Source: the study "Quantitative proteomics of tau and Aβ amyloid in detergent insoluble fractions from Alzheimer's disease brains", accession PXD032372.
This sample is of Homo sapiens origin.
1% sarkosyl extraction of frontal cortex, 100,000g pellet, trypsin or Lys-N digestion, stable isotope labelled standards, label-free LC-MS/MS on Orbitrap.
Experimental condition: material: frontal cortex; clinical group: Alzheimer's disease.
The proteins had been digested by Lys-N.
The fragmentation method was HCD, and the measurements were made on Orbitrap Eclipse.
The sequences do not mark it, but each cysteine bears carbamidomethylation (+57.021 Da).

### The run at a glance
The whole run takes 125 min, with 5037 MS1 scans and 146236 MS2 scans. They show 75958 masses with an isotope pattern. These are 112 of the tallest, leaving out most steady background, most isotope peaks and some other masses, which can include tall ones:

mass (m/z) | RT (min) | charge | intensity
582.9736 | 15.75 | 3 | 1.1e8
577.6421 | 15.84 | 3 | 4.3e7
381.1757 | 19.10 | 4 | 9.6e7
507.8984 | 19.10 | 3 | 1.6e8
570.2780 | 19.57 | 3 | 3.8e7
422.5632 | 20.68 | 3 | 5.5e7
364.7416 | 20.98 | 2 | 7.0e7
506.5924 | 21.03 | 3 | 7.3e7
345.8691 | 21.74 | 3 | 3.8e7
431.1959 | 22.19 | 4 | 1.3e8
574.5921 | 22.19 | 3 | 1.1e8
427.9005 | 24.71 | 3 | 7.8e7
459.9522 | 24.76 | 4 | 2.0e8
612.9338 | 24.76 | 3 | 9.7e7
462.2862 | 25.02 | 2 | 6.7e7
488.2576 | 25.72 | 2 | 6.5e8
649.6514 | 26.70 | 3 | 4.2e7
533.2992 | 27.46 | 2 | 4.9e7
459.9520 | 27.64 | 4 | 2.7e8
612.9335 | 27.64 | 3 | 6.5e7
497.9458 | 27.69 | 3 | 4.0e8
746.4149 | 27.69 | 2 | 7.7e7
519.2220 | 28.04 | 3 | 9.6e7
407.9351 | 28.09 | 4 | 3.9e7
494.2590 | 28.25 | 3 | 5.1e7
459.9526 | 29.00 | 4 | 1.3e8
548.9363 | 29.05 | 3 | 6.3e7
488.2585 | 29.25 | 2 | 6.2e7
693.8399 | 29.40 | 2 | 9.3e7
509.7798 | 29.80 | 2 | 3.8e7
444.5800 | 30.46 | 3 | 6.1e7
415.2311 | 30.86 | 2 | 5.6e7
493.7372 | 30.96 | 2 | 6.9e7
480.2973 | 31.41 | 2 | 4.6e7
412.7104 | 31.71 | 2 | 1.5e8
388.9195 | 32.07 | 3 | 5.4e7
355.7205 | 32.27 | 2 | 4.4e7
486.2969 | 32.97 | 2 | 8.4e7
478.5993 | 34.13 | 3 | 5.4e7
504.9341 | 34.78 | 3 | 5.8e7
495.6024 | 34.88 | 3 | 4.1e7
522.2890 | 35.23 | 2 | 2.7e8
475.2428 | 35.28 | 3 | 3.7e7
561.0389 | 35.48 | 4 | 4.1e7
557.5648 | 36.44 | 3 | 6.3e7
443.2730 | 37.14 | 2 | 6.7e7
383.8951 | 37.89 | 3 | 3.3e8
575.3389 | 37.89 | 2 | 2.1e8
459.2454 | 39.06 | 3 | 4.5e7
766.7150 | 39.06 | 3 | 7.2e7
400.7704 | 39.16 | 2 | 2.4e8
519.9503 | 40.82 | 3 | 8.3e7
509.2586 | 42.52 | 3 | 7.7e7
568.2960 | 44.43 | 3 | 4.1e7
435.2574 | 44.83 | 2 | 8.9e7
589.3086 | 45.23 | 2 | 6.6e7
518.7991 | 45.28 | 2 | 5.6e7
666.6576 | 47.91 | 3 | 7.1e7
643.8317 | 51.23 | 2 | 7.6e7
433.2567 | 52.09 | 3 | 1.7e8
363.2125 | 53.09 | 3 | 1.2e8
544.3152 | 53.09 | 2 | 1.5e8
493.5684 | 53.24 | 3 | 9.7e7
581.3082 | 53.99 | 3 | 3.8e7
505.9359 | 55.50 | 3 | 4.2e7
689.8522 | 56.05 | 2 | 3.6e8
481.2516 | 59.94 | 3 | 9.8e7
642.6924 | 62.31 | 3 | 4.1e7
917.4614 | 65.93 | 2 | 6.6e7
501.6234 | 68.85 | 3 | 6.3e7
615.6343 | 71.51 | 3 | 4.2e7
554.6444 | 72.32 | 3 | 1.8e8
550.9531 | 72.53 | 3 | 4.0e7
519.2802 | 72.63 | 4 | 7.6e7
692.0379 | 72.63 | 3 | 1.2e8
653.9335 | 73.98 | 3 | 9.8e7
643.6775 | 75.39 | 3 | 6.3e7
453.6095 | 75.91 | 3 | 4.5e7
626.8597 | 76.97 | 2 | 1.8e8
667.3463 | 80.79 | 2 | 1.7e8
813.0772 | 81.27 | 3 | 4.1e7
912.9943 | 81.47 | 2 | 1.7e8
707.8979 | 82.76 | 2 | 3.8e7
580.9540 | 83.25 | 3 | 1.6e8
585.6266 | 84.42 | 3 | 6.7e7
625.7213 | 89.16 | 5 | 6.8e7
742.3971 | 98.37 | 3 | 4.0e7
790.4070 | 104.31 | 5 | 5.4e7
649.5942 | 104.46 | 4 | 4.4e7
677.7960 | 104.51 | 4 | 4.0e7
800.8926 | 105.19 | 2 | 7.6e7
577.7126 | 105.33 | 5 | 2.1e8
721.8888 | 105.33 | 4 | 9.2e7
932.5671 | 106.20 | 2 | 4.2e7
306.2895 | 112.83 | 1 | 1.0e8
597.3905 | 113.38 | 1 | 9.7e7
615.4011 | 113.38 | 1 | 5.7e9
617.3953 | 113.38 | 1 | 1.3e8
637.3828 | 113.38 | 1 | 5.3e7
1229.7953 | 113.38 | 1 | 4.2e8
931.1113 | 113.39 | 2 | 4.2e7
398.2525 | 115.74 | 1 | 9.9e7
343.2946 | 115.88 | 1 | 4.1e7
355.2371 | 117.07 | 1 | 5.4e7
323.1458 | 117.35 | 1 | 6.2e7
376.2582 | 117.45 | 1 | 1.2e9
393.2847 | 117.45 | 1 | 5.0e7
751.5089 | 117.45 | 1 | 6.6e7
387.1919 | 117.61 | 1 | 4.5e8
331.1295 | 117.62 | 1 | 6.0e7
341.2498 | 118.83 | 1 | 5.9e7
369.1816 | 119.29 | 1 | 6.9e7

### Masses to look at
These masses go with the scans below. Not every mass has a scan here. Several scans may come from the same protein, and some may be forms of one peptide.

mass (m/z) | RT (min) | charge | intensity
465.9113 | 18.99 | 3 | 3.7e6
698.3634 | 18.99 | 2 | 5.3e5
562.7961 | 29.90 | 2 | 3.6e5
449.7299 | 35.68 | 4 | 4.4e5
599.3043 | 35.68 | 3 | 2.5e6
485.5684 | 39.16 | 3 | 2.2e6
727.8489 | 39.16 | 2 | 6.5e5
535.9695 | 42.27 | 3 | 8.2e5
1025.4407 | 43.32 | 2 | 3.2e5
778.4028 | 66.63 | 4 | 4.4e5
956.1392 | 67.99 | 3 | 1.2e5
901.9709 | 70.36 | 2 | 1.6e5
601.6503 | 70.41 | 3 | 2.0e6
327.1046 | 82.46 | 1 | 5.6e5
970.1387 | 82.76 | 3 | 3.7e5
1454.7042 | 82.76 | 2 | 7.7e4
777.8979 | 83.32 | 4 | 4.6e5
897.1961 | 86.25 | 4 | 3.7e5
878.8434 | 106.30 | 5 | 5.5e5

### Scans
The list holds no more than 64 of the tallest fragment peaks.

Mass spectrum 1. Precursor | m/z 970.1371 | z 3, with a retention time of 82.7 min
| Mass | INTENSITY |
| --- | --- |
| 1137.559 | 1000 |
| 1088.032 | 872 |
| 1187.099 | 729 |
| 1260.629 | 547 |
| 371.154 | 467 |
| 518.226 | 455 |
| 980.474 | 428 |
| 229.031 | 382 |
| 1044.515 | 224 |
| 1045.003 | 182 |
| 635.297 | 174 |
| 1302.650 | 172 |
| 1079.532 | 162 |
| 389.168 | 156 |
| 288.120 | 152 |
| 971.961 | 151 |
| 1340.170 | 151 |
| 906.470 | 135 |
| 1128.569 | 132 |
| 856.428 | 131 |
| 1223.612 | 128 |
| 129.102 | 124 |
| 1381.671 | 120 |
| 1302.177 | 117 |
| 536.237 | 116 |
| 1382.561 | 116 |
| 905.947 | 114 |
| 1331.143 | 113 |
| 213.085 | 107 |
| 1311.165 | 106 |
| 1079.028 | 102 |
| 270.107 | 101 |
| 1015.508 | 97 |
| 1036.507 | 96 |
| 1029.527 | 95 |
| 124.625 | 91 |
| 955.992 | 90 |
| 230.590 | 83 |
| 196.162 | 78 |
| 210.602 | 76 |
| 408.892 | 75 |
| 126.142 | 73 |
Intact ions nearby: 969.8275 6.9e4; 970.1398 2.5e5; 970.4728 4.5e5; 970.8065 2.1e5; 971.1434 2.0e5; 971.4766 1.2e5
What each peak is: 980.474 [y19++], 1044.515 [y20++], 1088.032 [y21++], 1137.559 [y22++], 1187.099 [y23++], 1260.629 [y24++], 1311.165 [y25++], 288.120 [b3], 389.168 [b4], 536.237 [b5], 635.297 [b6], 971.961 [y19-NH3++], 1079.028 [y21-H2O++], 1128.569 [y22-H2O++], 1302.650 [y25-NH3++], 1331.143 [y26-NH3++], 1381.671 [y27-NH3++], 213.085 [b2-H2O], 270.107 [b3-H2O], 371.154 [b4-H2O], 518.226 [b5-H2O], 1079.532 [y21-H2O++ isotope]
First choice: (+42.01)-STGTFVVSQPLNYRGGARVEPADASGTE
Match probability: 90%
From: 4-trimethylaminobutyraldehyde dehydrogenase (ALDH9A1, P49189)

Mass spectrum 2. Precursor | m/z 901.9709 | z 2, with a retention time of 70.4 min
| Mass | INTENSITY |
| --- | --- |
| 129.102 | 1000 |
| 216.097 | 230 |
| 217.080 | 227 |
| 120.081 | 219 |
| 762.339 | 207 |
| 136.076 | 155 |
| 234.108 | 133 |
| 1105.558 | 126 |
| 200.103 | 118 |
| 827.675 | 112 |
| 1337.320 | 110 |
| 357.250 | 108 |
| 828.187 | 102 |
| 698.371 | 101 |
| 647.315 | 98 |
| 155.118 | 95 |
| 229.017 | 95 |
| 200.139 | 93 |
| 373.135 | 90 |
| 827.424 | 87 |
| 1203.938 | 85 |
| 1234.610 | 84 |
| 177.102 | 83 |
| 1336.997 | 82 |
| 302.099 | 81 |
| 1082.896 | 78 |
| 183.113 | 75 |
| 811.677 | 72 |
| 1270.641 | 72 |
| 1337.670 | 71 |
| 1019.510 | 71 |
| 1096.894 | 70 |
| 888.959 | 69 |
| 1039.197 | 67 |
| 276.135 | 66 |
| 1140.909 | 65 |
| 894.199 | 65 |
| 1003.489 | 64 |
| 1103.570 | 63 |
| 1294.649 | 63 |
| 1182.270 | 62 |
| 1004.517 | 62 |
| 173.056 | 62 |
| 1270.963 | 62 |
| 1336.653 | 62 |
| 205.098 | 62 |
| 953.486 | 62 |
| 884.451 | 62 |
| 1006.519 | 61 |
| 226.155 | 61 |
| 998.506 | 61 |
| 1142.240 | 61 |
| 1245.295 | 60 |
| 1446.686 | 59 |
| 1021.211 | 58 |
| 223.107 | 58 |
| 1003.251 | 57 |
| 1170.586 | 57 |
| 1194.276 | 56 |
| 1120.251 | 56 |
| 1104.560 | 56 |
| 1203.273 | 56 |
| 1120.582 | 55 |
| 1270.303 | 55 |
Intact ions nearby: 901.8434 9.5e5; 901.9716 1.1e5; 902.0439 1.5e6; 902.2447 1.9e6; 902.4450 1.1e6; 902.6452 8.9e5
What each peak is: 357.250 [y3], 698.371 [y6], 1006.519 [b9], 1105.558 [b10], 1446.686 [b13], 1170.586 [y10-H2O], 827.424 [b15-H2O++], 136.076 [imm Y]
First choice: KVLCGGDIYVPEDPKL
Match probability: 60%
From: 4-trimethylaminobutyraldehyde dehydrogenase (ALDH9A1, P49189), if the peptide is right

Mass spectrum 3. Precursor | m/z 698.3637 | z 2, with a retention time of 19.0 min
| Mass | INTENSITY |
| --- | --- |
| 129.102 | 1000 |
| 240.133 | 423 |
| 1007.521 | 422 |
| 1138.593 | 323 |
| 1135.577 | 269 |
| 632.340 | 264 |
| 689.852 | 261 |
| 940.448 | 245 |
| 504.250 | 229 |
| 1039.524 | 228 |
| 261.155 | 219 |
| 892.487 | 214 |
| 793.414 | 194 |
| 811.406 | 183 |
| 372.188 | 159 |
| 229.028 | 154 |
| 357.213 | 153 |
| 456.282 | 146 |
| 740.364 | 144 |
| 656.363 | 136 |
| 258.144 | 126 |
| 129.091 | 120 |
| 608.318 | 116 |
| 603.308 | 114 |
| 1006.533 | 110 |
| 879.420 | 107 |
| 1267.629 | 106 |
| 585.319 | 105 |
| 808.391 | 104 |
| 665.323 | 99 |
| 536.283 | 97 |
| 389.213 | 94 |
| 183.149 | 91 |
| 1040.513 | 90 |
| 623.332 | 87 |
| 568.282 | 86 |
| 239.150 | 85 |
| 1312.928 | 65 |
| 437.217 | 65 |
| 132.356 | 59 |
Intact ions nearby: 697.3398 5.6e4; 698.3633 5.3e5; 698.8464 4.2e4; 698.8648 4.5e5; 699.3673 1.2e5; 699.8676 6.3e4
What each peak is: 261.155 [y2], 389.213 [y3], 504.250 [y4], 603.308 [y5], 740.364 [y6], 811.406 [y7], 940.448 [y8], 1039.524 [y9], 1138.593 [y10], 1267.629 [y11], 258.144 [b2], 357.213 [b3], 456.282 [b4], 585.319 [b5], 656.363 [b6], 793.414 [b7], 892.487 [b8], 1007.521 [b9], 1135.577 [b10], 568.282 [b10++], 632.340 [b11++], 372.188 [y3-NH3], 240.133 [b2-H2O], 623.332 [b11-H2O++], 689.852 [precursor-NH3++], 437.217 [VEAH internal]
First choice: KEVVEAHVDQKN
Match probability: 99%
From: Glutamine amidotransferase-like class 1 domain-containing protein 3, mitochondrial (GATD3, P0DPI2)

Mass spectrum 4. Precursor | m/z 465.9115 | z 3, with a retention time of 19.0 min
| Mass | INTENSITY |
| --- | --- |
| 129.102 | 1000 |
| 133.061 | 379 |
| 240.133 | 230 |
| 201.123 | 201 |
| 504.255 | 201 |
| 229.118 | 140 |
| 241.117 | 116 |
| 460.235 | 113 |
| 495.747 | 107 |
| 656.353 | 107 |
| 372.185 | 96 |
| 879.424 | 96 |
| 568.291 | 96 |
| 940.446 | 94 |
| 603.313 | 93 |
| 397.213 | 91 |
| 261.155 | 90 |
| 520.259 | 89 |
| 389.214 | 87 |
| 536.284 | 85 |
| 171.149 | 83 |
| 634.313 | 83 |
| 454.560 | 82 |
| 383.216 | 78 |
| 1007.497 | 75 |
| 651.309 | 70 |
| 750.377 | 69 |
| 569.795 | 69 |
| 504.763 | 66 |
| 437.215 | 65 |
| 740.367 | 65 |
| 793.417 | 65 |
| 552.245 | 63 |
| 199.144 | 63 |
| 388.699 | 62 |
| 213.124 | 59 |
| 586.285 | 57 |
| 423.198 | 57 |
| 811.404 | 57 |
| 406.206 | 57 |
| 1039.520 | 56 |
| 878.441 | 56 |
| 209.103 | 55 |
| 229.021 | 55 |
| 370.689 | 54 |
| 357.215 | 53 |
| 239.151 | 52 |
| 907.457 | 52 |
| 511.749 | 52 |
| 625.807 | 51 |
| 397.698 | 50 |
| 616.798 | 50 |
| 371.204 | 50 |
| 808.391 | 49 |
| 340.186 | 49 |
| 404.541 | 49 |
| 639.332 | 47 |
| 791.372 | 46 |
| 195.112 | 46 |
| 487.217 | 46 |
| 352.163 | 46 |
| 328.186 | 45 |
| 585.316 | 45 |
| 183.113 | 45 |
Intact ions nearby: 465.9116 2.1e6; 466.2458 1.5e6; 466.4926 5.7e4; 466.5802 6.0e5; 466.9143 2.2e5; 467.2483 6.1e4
The same neutral mass as scan 3, in a different charge state and at about the same time. Recurring here: that scan's b10++, y2, y3, y5, y6, y7, y8 and y9.
What each peak is: 133.061 [y1], 261.155 [y2], 389.214 [y3], 195.112 [y3++], 603.313 [y5], 740.367 [y6], 370.689 [y6++], 811.404 [y7], 406.206 [y7++], 940.446 [y8], 1039.520 [y9], 520.259 [y9++], 569.795 [y10++], 634.313 [y11++], 357.215 [b3], 585.316 [b5], 656.353 [b6], 793.417 [b7], 397.213 [b7++], 1007.497 [b9], 504.255 [b9++], 568.291 [b10++], 371.204 [y3-H2O], 372.185 [y3-NH3], 487.217 [y4-NH3], 586.285 [y5-NH3], 397.698 [y7-NH3++], 511.749 [y9-NH3++], 625.807 [y11-NH3++], 240.133 [b2-H2O], 241.117 [b2-NH3], 340.186 [b3-NH3], 639.332 [b6-NH3], 388.699 [b7-NH3++], 495.747 [b9-NH3++], 460.235 [precursor-NH3+++], 171.149 [VV-CO internal], 199.144 [VV internal], 201.123 [EV-CO internal], 209.103 [AH internal], 229.118 [EV internal], 328.186 [EVV internal], 352.163 [HVD internal], 423.198 [AHVD internal], 437.215 [VEAH internal]
First choice: KEVVEAHVDQKN
Match probability: 99%
From: Glutamine amidotransferase-like class 1 domain-containing protein 3, mitochondrial (GATD3, P0DPI2)

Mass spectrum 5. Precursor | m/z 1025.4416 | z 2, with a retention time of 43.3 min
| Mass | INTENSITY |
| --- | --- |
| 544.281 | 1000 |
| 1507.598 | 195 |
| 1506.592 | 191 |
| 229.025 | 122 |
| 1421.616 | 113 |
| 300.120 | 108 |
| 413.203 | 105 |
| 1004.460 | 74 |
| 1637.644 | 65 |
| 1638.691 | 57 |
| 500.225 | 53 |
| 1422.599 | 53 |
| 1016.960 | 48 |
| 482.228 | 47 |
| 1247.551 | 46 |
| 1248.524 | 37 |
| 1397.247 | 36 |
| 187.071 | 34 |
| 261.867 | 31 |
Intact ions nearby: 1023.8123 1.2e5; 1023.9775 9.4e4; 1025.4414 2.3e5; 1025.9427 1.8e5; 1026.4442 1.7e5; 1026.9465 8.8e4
What each peak is: 544.281 [y5], 1004.460 [y9], 1247.551 [y12], 1421.616 [y14], 300.120 [b3], 413.203 [b4], 500.225 [b5], 1506.592 [b15], 482.228 [b5-H2O], 187.071 [AD internal], 1507.598 [b15 isotope]
First choice: (+42.01)-AADISESSGADCKGDPRNSA
Match probability: 90%
From: Density-regulated protein (DENR, O43583)

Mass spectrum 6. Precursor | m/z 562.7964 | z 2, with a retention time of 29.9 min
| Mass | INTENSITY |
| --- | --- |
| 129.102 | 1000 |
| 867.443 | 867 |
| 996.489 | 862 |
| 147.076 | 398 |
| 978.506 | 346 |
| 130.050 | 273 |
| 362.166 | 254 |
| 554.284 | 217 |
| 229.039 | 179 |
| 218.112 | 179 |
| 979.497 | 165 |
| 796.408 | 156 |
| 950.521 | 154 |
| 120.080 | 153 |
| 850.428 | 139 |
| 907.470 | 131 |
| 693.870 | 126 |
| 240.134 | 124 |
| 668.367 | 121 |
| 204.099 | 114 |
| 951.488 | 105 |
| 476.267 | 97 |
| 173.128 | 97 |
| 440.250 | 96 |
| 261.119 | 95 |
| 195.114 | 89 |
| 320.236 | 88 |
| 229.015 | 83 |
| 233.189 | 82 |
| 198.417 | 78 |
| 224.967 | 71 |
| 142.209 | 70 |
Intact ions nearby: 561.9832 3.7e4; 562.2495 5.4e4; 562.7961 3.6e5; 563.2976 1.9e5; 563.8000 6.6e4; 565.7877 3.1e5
What each peak is: 147.076 [y1], 218.112 [y2], 796.408 [y6], 867.443 [y7], 996.489 [y8], 907.470 [b7], 978.506 [b8], 130.050 [y1-NH3], 850.428 [y7-NH3], 240.134 [b2-H2O], 950.521 [a8], 554.284 [precursor-NH3++], 120.080 [imm F]
First choice: KEAQRFFAQ
Match probability: 99%
From: Density-regulated protein (DENR, O43583)

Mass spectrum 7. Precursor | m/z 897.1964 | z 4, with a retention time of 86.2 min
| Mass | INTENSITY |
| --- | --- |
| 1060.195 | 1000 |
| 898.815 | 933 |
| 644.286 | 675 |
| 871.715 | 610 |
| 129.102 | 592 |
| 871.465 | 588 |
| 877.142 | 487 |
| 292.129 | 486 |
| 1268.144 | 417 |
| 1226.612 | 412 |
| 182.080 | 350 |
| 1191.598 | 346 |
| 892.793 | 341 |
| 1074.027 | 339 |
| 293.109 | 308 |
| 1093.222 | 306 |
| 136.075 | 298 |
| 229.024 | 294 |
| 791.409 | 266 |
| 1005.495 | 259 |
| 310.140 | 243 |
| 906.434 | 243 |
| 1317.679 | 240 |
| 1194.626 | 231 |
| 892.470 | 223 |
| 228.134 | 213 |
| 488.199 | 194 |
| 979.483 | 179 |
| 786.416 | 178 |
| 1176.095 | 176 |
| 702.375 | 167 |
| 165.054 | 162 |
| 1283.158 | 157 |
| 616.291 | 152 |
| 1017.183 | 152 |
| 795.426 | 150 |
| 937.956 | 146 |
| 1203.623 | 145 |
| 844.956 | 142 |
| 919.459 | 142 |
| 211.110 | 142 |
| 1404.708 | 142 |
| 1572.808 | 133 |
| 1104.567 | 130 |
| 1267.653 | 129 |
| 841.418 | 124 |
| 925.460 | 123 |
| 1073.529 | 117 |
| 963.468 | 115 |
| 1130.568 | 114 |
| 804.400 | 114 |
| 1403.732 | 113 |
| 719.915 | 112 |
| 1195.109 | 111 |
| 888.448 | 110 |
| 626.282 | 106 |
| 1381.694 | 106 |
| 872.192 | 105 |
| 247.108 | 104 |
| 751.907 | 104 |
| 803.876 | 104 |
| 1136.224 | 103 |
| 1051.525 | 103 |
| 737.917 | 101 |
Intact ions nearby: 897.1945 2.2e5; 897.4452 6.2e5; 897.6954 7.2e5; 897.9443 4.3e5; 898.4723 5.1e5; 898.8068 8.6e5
What each peak is: 182.080 [y1], 310.140 [y2], 488.199 [b4], 644.286 [b6], 803.876 [b14++], 1073.529 [b20++], 292.129 [y2-H2O], 293.109 [y2-NH3], 626.282 [b6-H2O], 616.291 [a6], 136.075 [imm Y]
First choice: KEDDGVPVICQVEHPAVTGNLQTQRYLEVQY
Match probability: 60%
From: Cell adhesion molecule 1 (CADM1, Q9BY67), if the peptide is right

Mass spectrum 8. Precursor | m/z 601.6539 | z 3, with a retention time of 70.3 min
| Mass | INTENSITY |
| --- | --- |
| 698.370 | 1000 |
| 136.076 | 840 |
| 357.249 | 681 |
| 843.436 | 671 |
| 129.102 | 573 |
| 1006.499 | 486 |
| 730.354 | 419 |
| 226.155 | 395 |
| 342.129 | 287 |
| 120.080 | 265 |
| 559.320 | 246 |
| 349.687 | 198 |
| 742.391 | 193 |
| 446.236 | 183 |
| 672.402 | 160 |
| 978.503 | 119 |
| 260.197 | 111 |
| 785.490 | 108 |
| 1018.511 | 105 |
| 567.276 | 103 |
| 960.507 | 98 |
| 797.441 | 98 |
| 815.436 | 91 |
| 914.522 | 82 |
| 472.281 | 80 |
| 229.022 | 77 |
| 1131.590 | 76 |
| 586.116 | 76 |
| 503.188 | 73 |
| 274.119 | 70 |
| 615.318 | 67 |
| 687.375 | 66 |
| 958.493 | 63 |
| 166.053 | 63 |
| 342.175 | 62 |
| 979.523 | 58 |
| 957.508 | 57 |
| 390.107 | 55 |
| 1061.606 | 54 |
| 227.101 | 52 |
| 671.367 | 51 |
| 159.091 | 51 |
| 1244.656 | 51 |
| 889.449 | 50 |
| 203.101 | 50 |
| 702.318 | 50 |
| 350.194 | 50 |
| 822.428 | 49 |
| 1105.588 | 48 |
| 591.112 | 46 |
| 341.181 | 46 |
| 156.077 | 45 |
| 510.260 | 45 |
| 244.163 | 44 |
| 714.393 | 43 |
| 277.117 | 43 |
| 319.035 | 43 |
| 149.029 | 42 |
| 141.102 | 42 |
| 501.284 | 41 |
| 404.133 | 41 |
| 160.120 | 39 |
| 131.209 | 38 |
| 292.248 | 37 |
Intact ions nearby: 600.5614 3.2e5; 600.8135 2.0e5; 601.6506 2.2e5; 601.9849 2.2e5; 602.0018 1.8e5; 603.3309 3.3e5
What each peak is: 260.197 [y2], 357.249 [y3], 472.281 [y4], 698.370 [y6], 349.687 [y6++], 797.441 [y7], 960.507 [y8], 501.284 [b4], 615.318 [b6], 730.354 [b7], 843.436 [b8], 1006.499 [b9], 1105.588 [b10], 341.181 [y6-NH3++], 815.436 [a8], 978.503 [a9], 226.155 [PK internal], 227.101 [PE internal], 274.119 [LC internal], 342.129 [PED internal], 390.107 [CGGD internal], 567.276 [PEDPK internal], 136.076 [imm Y]
First choice: KVLCGGDIYVPEDPKL
Match probability: 90%
From: 4-trimethylaminobutyraldehyde dehydrogenase (ALDH9A1, P49189)

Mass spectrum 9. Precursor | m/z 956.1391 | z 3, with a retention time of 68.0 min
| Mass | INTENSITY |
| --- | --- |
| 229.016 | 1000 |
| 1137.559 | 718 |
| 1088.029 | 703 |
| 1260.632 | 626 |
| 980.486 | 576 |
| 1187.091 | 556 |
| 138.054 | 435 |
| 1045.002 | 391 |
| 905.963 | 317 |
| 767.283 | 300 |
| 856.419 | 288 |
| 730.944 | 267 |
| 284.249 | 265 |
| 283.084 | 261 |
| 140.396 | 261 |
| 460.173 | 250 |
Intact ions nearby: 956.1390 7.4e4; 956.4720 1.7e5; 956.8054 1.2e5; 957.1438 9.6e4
Compared with scan 1, the neutral mass is about 41.99 Da lighter. Shared peaks include that scan's y19++, y21++, y22++, y23++ and y24++.
What each peak is: 980.486 [y19++], 1088.029 [y21++], 1137.559 [y22++], 1187.091 [y23++], 1260.632 [y24++]
First choice: STGTFVVSQPLNYRGGARVEPADASGTE
Match probability: 60%
From: 4-trimethylaminobutyraldehyde dehydrogenase (ALDH9A1, P49189), if the peptide is right

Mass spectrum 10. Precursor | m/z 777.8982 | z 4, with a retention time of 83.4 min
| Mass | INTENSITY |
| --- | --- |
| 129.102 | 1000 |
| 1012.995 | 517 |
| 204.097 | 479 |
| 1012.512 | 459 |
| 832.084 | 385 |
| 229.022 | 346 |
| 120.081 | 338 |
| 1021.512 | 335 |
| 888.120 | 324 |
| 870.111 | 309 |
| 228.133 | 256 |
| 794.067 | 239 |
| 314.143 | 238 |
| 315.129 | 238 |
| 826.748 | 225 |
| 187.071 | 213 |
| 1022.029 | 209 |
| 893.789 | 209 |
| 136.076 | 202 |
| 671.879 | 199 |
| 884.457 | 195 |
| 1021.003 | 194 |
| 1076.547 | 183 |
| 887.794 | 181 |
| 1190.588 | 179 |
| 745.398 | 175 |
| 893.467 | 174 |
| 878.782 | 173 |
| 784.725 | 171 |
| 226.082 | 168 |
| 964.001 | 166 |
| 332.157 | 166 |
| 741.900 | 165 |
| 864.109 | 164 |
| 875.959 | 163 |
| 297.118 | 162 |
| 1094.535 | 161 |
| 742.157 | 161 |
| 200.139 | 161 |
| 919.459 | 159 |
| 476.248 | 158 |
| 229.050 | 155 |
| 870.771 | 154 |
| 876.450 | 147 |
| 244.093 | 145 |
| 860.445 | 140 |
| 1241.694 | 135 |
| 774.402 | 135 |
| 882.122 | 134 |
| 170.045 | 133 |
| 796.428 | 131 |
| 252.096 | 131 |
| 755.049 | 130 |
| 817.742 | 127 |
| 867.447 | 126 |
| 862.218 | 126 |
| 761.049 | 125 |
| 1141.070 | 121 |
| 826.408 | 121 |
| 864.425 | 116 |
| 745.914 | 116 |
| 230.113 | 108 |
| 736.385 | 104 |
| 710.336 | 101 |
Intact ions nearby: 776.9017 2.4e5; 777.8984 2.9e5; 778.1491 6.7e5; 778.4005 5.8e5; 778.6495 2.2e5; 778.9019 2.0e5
What each peak is: 204.097 [y2], 332.157 [y3], 200.139 [b2], 476.248 [b4], 745.398 [b7], 1241.694 [b12], 671.879 [b13++], 875.959 [b16++], 919.459 [b17++], 1012.512 [b19++], 1076.547 [b20++], 1141.070 [b21++], 761.049 [b21+++], 1190.588 [b22++], 794.067 [b22+++], 832.084 [b23+++], 893.467 [b25+++], 187.071 [y2-NH3], 314.143 [y3-H2O], 315.129 [y3-NH3], 230.113 [b4-NH3++], 867.447 [b16-NH3++], 120.081 [imm F]
First choice: KAFEPATGRVIATFTCSGEKEVNLAVQNA
Match probability: 99%
From: 4-trimethylaminobutyraldehyde dehydrogenase (ALDH9A1, P49189)

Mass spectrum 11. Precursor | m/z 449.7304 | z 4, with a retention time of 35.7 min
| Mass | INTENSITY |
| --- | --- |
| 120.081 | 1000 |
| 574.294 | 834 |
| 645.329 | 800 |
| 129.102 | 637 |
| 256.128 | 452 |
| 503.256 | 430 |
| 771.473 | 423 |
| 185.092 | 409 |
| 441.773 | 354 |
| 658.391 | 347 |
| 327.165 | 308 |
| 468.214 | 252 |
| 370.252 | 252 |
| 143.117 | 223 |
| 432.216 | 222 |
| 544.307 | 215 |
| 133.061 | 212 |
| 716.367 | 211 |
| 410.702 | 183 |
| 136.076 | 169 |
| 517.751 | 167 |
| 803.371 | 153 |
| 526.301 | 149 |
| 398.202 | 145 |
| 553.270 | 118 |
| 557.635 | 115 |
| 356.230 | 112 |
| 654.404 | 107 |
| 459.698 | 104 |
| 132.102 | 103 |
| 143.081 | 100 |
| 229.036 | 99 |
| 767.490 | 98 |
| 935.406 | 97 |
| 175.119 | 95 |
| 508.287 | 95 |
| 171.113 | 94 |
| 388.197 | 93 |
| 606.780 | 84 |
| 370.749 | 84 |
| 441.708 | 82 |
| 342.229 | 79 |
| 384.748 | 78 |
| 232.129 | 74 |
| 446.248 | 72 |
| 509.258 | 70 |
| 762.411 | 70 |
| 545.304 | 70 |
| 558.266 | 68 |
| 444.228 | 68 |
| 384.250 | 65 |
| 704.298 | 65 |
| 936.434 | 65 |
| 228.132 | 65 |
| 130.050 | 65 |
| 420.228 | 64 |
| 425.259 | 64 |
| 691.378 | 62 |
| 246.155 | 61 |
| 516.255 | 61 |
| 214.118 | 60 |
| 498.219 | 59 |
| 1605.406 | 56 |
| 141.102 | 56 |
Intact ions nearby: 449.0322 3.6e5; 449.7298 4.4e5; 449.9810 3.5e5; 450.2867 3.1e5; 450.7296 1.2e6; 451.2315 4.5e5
What each peak is: 133.061 [y1], 232.129 [y2], 410.702 [y7++], 468.214 [y8++], 517.751 [y9++], 553.270 [y10++], 356.230 [b3], 544.307 [b5], 691.378 [b6], 762.411 [b7], 214.118 [y2-H2O], 803.371 [y7-NH3], 459.698 [y8-NH3++], 526.301 [b5-H2O], 120.081 [imm F]
First choice: KNLSTFAVDGKDCKVN
Match probability: 99%
From: Glutamine amidotransferase-like class 1 domain-containing protein 3, mitochondrial (GATD3, P0DPI2)

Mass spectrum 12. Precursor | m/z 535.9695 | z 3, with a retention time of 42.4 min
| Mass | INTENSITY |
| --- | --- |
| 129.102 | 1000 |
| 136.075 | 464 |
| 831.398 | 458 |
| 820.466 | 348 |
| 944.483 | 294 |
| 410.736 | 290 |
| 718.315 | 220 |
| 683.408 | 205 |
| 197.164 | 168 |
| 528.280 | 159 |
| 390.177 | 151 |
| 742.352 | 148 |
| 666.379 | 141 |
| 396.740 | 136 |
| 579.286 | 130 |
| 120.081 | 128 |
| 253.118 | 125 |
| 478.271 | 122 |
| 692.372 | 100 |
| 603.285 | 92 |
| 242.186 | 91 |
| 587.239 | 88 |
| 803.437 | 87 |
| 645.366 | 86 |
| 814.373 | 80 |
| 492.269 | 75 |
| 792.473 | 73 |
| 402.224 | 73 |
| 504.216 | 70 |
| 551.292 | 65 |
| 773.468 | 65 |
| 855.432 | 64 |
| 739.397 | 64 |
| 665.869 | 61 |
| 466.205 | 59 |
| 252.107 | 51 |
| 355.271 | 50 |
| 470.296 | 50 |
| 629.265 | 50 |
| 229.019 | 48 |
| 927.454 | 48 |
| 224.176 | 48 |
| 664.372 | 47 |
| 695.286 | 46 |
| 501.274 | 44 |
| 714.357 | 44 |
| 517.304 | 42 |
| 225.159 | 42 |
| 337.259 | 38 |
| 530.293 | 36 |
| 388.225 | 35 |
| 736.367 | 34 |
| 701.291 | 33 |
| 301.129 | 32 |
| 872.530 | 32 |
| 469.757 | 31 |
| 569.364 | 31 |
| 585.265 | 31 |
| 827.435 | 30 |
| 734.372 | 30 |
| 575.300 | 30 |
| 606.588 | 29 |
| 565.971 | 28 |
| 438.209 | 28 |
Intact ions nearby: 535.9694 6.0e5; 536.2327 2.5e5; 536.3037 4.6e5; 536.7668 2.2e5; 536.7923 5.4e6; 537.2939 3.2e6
What each peak is: 517.304 [y4], 645.366 [y5], 773.468 [y6], 872.530 [y7], 665.869 [y11++], 739.397 [y12++], 734.372 [b6], 530.293 [precursor-NH3+++], 120.081 [imm F]
First choice: KFTEEVVKQTQRI
Match probability: 90%
From: 4-trimethylaminobutyraldehyde dehydrogenase (ALDH9A1, P49189)
Probably co-isolated: KLIDVNHYA, 2+, precursor 536.79. Ions: 242.186 [b2], 253.118 [y2], 355.271 [b3], 390.177 [y3], 470.296 [b4], 504.216 [y4], 569.364 [b5], 603.285 [y5], 683.408 [b6], 718.315 [y6], 820.466 [b7], 831.398 [y7], 944.483 [y8]

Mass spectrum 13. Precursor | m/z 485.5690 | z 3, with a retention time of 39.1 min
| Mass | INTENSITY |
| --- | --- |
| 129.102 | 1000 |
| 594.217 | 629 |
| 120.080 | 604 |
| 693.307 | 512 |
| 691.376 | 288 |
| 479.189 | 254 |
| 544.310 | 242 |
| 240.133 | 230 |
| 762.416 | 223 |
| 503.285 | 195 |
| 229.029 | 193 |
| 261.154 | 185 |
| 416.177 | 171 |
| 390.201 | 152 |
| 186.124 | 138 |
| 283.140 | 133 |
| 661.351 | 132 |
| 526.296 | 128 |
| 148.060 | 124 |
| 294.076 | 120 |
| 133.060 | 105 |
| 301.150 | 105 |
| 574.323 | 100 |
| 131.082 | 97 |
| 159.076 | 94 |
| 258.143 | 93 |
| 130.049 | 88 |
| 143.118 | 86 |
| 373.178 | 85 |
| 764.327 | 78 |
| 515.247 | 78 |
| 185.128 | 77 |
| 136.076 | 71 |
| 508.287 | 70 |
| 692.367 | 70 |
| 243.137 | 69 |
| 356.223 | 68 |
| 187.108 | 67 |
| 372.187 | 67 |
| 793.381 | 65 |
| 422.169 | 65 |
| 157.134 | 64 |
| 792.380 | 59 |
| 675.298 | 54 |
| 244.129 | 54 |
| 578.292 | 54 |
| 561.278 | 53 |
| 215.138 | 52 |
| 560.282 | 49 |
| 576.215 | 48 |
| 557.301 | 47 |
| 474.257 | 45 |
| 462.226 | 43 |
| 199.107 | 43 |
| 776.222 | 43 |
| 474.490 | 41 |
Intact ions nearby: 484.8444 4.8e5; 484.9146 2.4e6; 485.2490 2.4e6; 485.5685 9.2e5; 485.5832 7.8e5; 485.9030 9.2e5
Compared with scan 11, the neutral mass is about 341.21 Da lighter. Shared peaks include scan 11's b3, b5, b6 and b7.
What each peak is: 294.076 [y2], 422.169 [y3], 479.189 [y4], 594.217 [y5], 764.327 [y7], 356.223 [b3], 544.310 [b5], 691.376 [b6], 762.416 [b7], 576.215 [y5-H2O], 526.296 [b5-H2O], 301.150 [DGK internal], 416.177 [DGKD internal], 120.080 [imm F]
First choice: KNLSTFAVDGKDC
Match probability: 99%
From: Glutamine amidotransferase-like class 1 domain-containing protein 3, mitochondrial (GATD3, P0DPI2)
Probably co-isolated: KFNTSDVSAIEKN, 3+, precursor 484.92. Ions: 133.060 [y1], 261.154 [y2], 503.285 [y4], 574.323 [y5], 578.292 [b5], 661.351 [y6]

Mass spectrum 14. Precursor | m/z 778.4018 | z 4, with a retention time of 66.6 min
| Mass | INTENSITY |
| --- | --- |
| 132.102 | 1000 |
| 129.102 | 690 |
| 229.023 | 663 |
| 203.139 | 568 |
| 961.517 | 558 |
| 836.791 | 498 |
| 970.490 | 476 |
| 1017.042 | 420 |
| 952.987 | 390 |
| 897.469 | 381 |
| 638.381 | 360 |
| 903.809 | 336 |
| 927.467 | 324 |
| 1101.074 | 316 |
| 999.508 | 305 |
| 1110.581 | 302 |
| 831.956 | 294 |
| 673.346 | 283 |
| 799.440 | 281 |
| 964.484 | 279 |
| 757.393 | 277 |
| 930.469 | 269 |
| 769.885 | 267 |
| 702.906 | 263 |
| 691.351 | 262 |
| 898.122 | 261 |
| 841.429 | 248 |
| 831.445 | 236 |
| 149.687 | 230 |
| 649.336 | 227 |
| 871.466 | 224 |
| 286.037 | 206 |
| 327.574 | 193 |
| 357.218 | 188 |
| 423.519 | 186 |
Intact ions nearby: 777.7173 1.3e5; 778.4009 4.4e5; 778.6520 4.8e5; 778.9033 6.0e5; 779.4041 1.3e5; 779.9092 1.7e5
What each peak is: 132.102 [y1], 203.139 [y2], 638.381 [b12++], 702.906 [b13++], 831.445 [b15++], 952.987 [b18++], 1017.042 [b19++], 1101.074 [b20-H2O++]
First choice: KVLRGVEVTVGHEQEEGGKWPYAGTAEAI
Match probability: 90%
From: Glutamine amidotransferase-like class 1 domain-containing protein 3, mitochondrial (GATD3, P0DPI2)

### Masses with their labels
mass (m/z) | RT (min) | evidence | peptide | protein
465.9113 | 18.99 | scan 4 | KEVVEAHVDQKN | GATD3
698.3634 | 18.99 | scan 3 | KEVVEAHVDQKN | GATD3
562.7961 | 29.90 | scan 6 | KEAQRFFAQ | DENR
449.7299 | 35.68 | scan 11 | KNLSTFAVDGKDCKVN | GATD3
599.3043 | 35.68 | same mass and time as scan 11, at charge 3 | KNLSTFAVDGKDCKVN | GATD3
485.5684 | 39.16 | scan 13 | KNLSTFAVDGKDC | GATD3
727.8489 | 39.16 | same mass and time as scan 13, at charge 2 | KNLSTFAVDGKDC | GATD3
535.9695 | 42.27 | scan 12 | KFTEEVVKQTQRI | ALDH9A1
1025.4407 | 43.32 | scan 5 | (+42.01)-AADISESSGADCKGDPRNSA | DENR
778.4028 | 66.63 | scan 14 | KVLRGVEVTVGHEQEEGGKWPYAGTAEAI | GATD3
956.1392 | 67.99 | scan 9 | STGTFVVSQPLNYRGGARVEPADASGTE (uncertain) | ALDH9A1, if the peptide is right
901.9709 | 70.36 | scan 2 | KVLCGGDIYVPEDPKL (uncertain) | ALDH9A1, if the peptide is right
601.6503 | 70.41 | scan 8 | KVLCGGDIYVPEDPKL | ALDH9A1
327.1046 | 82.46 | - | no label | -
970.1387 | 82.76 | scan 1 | (+42.01)-STGTFVVSQPLNYRGGARVEPADASGTE | ALDH9A1
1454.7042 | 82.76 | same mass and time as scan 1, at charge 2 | (+42.01)-STGTFVVSQPLNYRGGARVEPADASGTE | ALDH9A1
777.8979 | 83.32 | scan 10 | KAFEPATGRVIATFTCSGEKEVNLAVQNA | ALDH9A1
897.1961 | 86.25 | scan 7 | KEDDGVPVICQVEHPAVTGNLQTQRYLEVQY (uncertain) | CADM1, if the peptide is right
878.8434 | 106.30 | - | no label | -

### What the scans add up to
- Scans 1, 8, 10 and 12: 4 peptides of 4-trimethylaminobutyraldehyde dehydrogenase (ALDH9A1, P49189). These scans cover residues 2-58, 303-315 and 352-367 of its 494 residues. Scans 2 and 9 may belong here too.
- Scans 3, 4, 11, 13 and 14: 4 peptides of Glutamine amidotransferase-like class 1 domain-containing protein 3, mitochondrial (GATD3, P0DPI2). These scans cover residues 141-156, 185-213 and 223-234 of its 268 residues.
- Scans 5 and 6: 2 peptides of Density-regulated protein (DENR, O43583). These scans cover residues 2-21 and 142-150 of its 198 residues.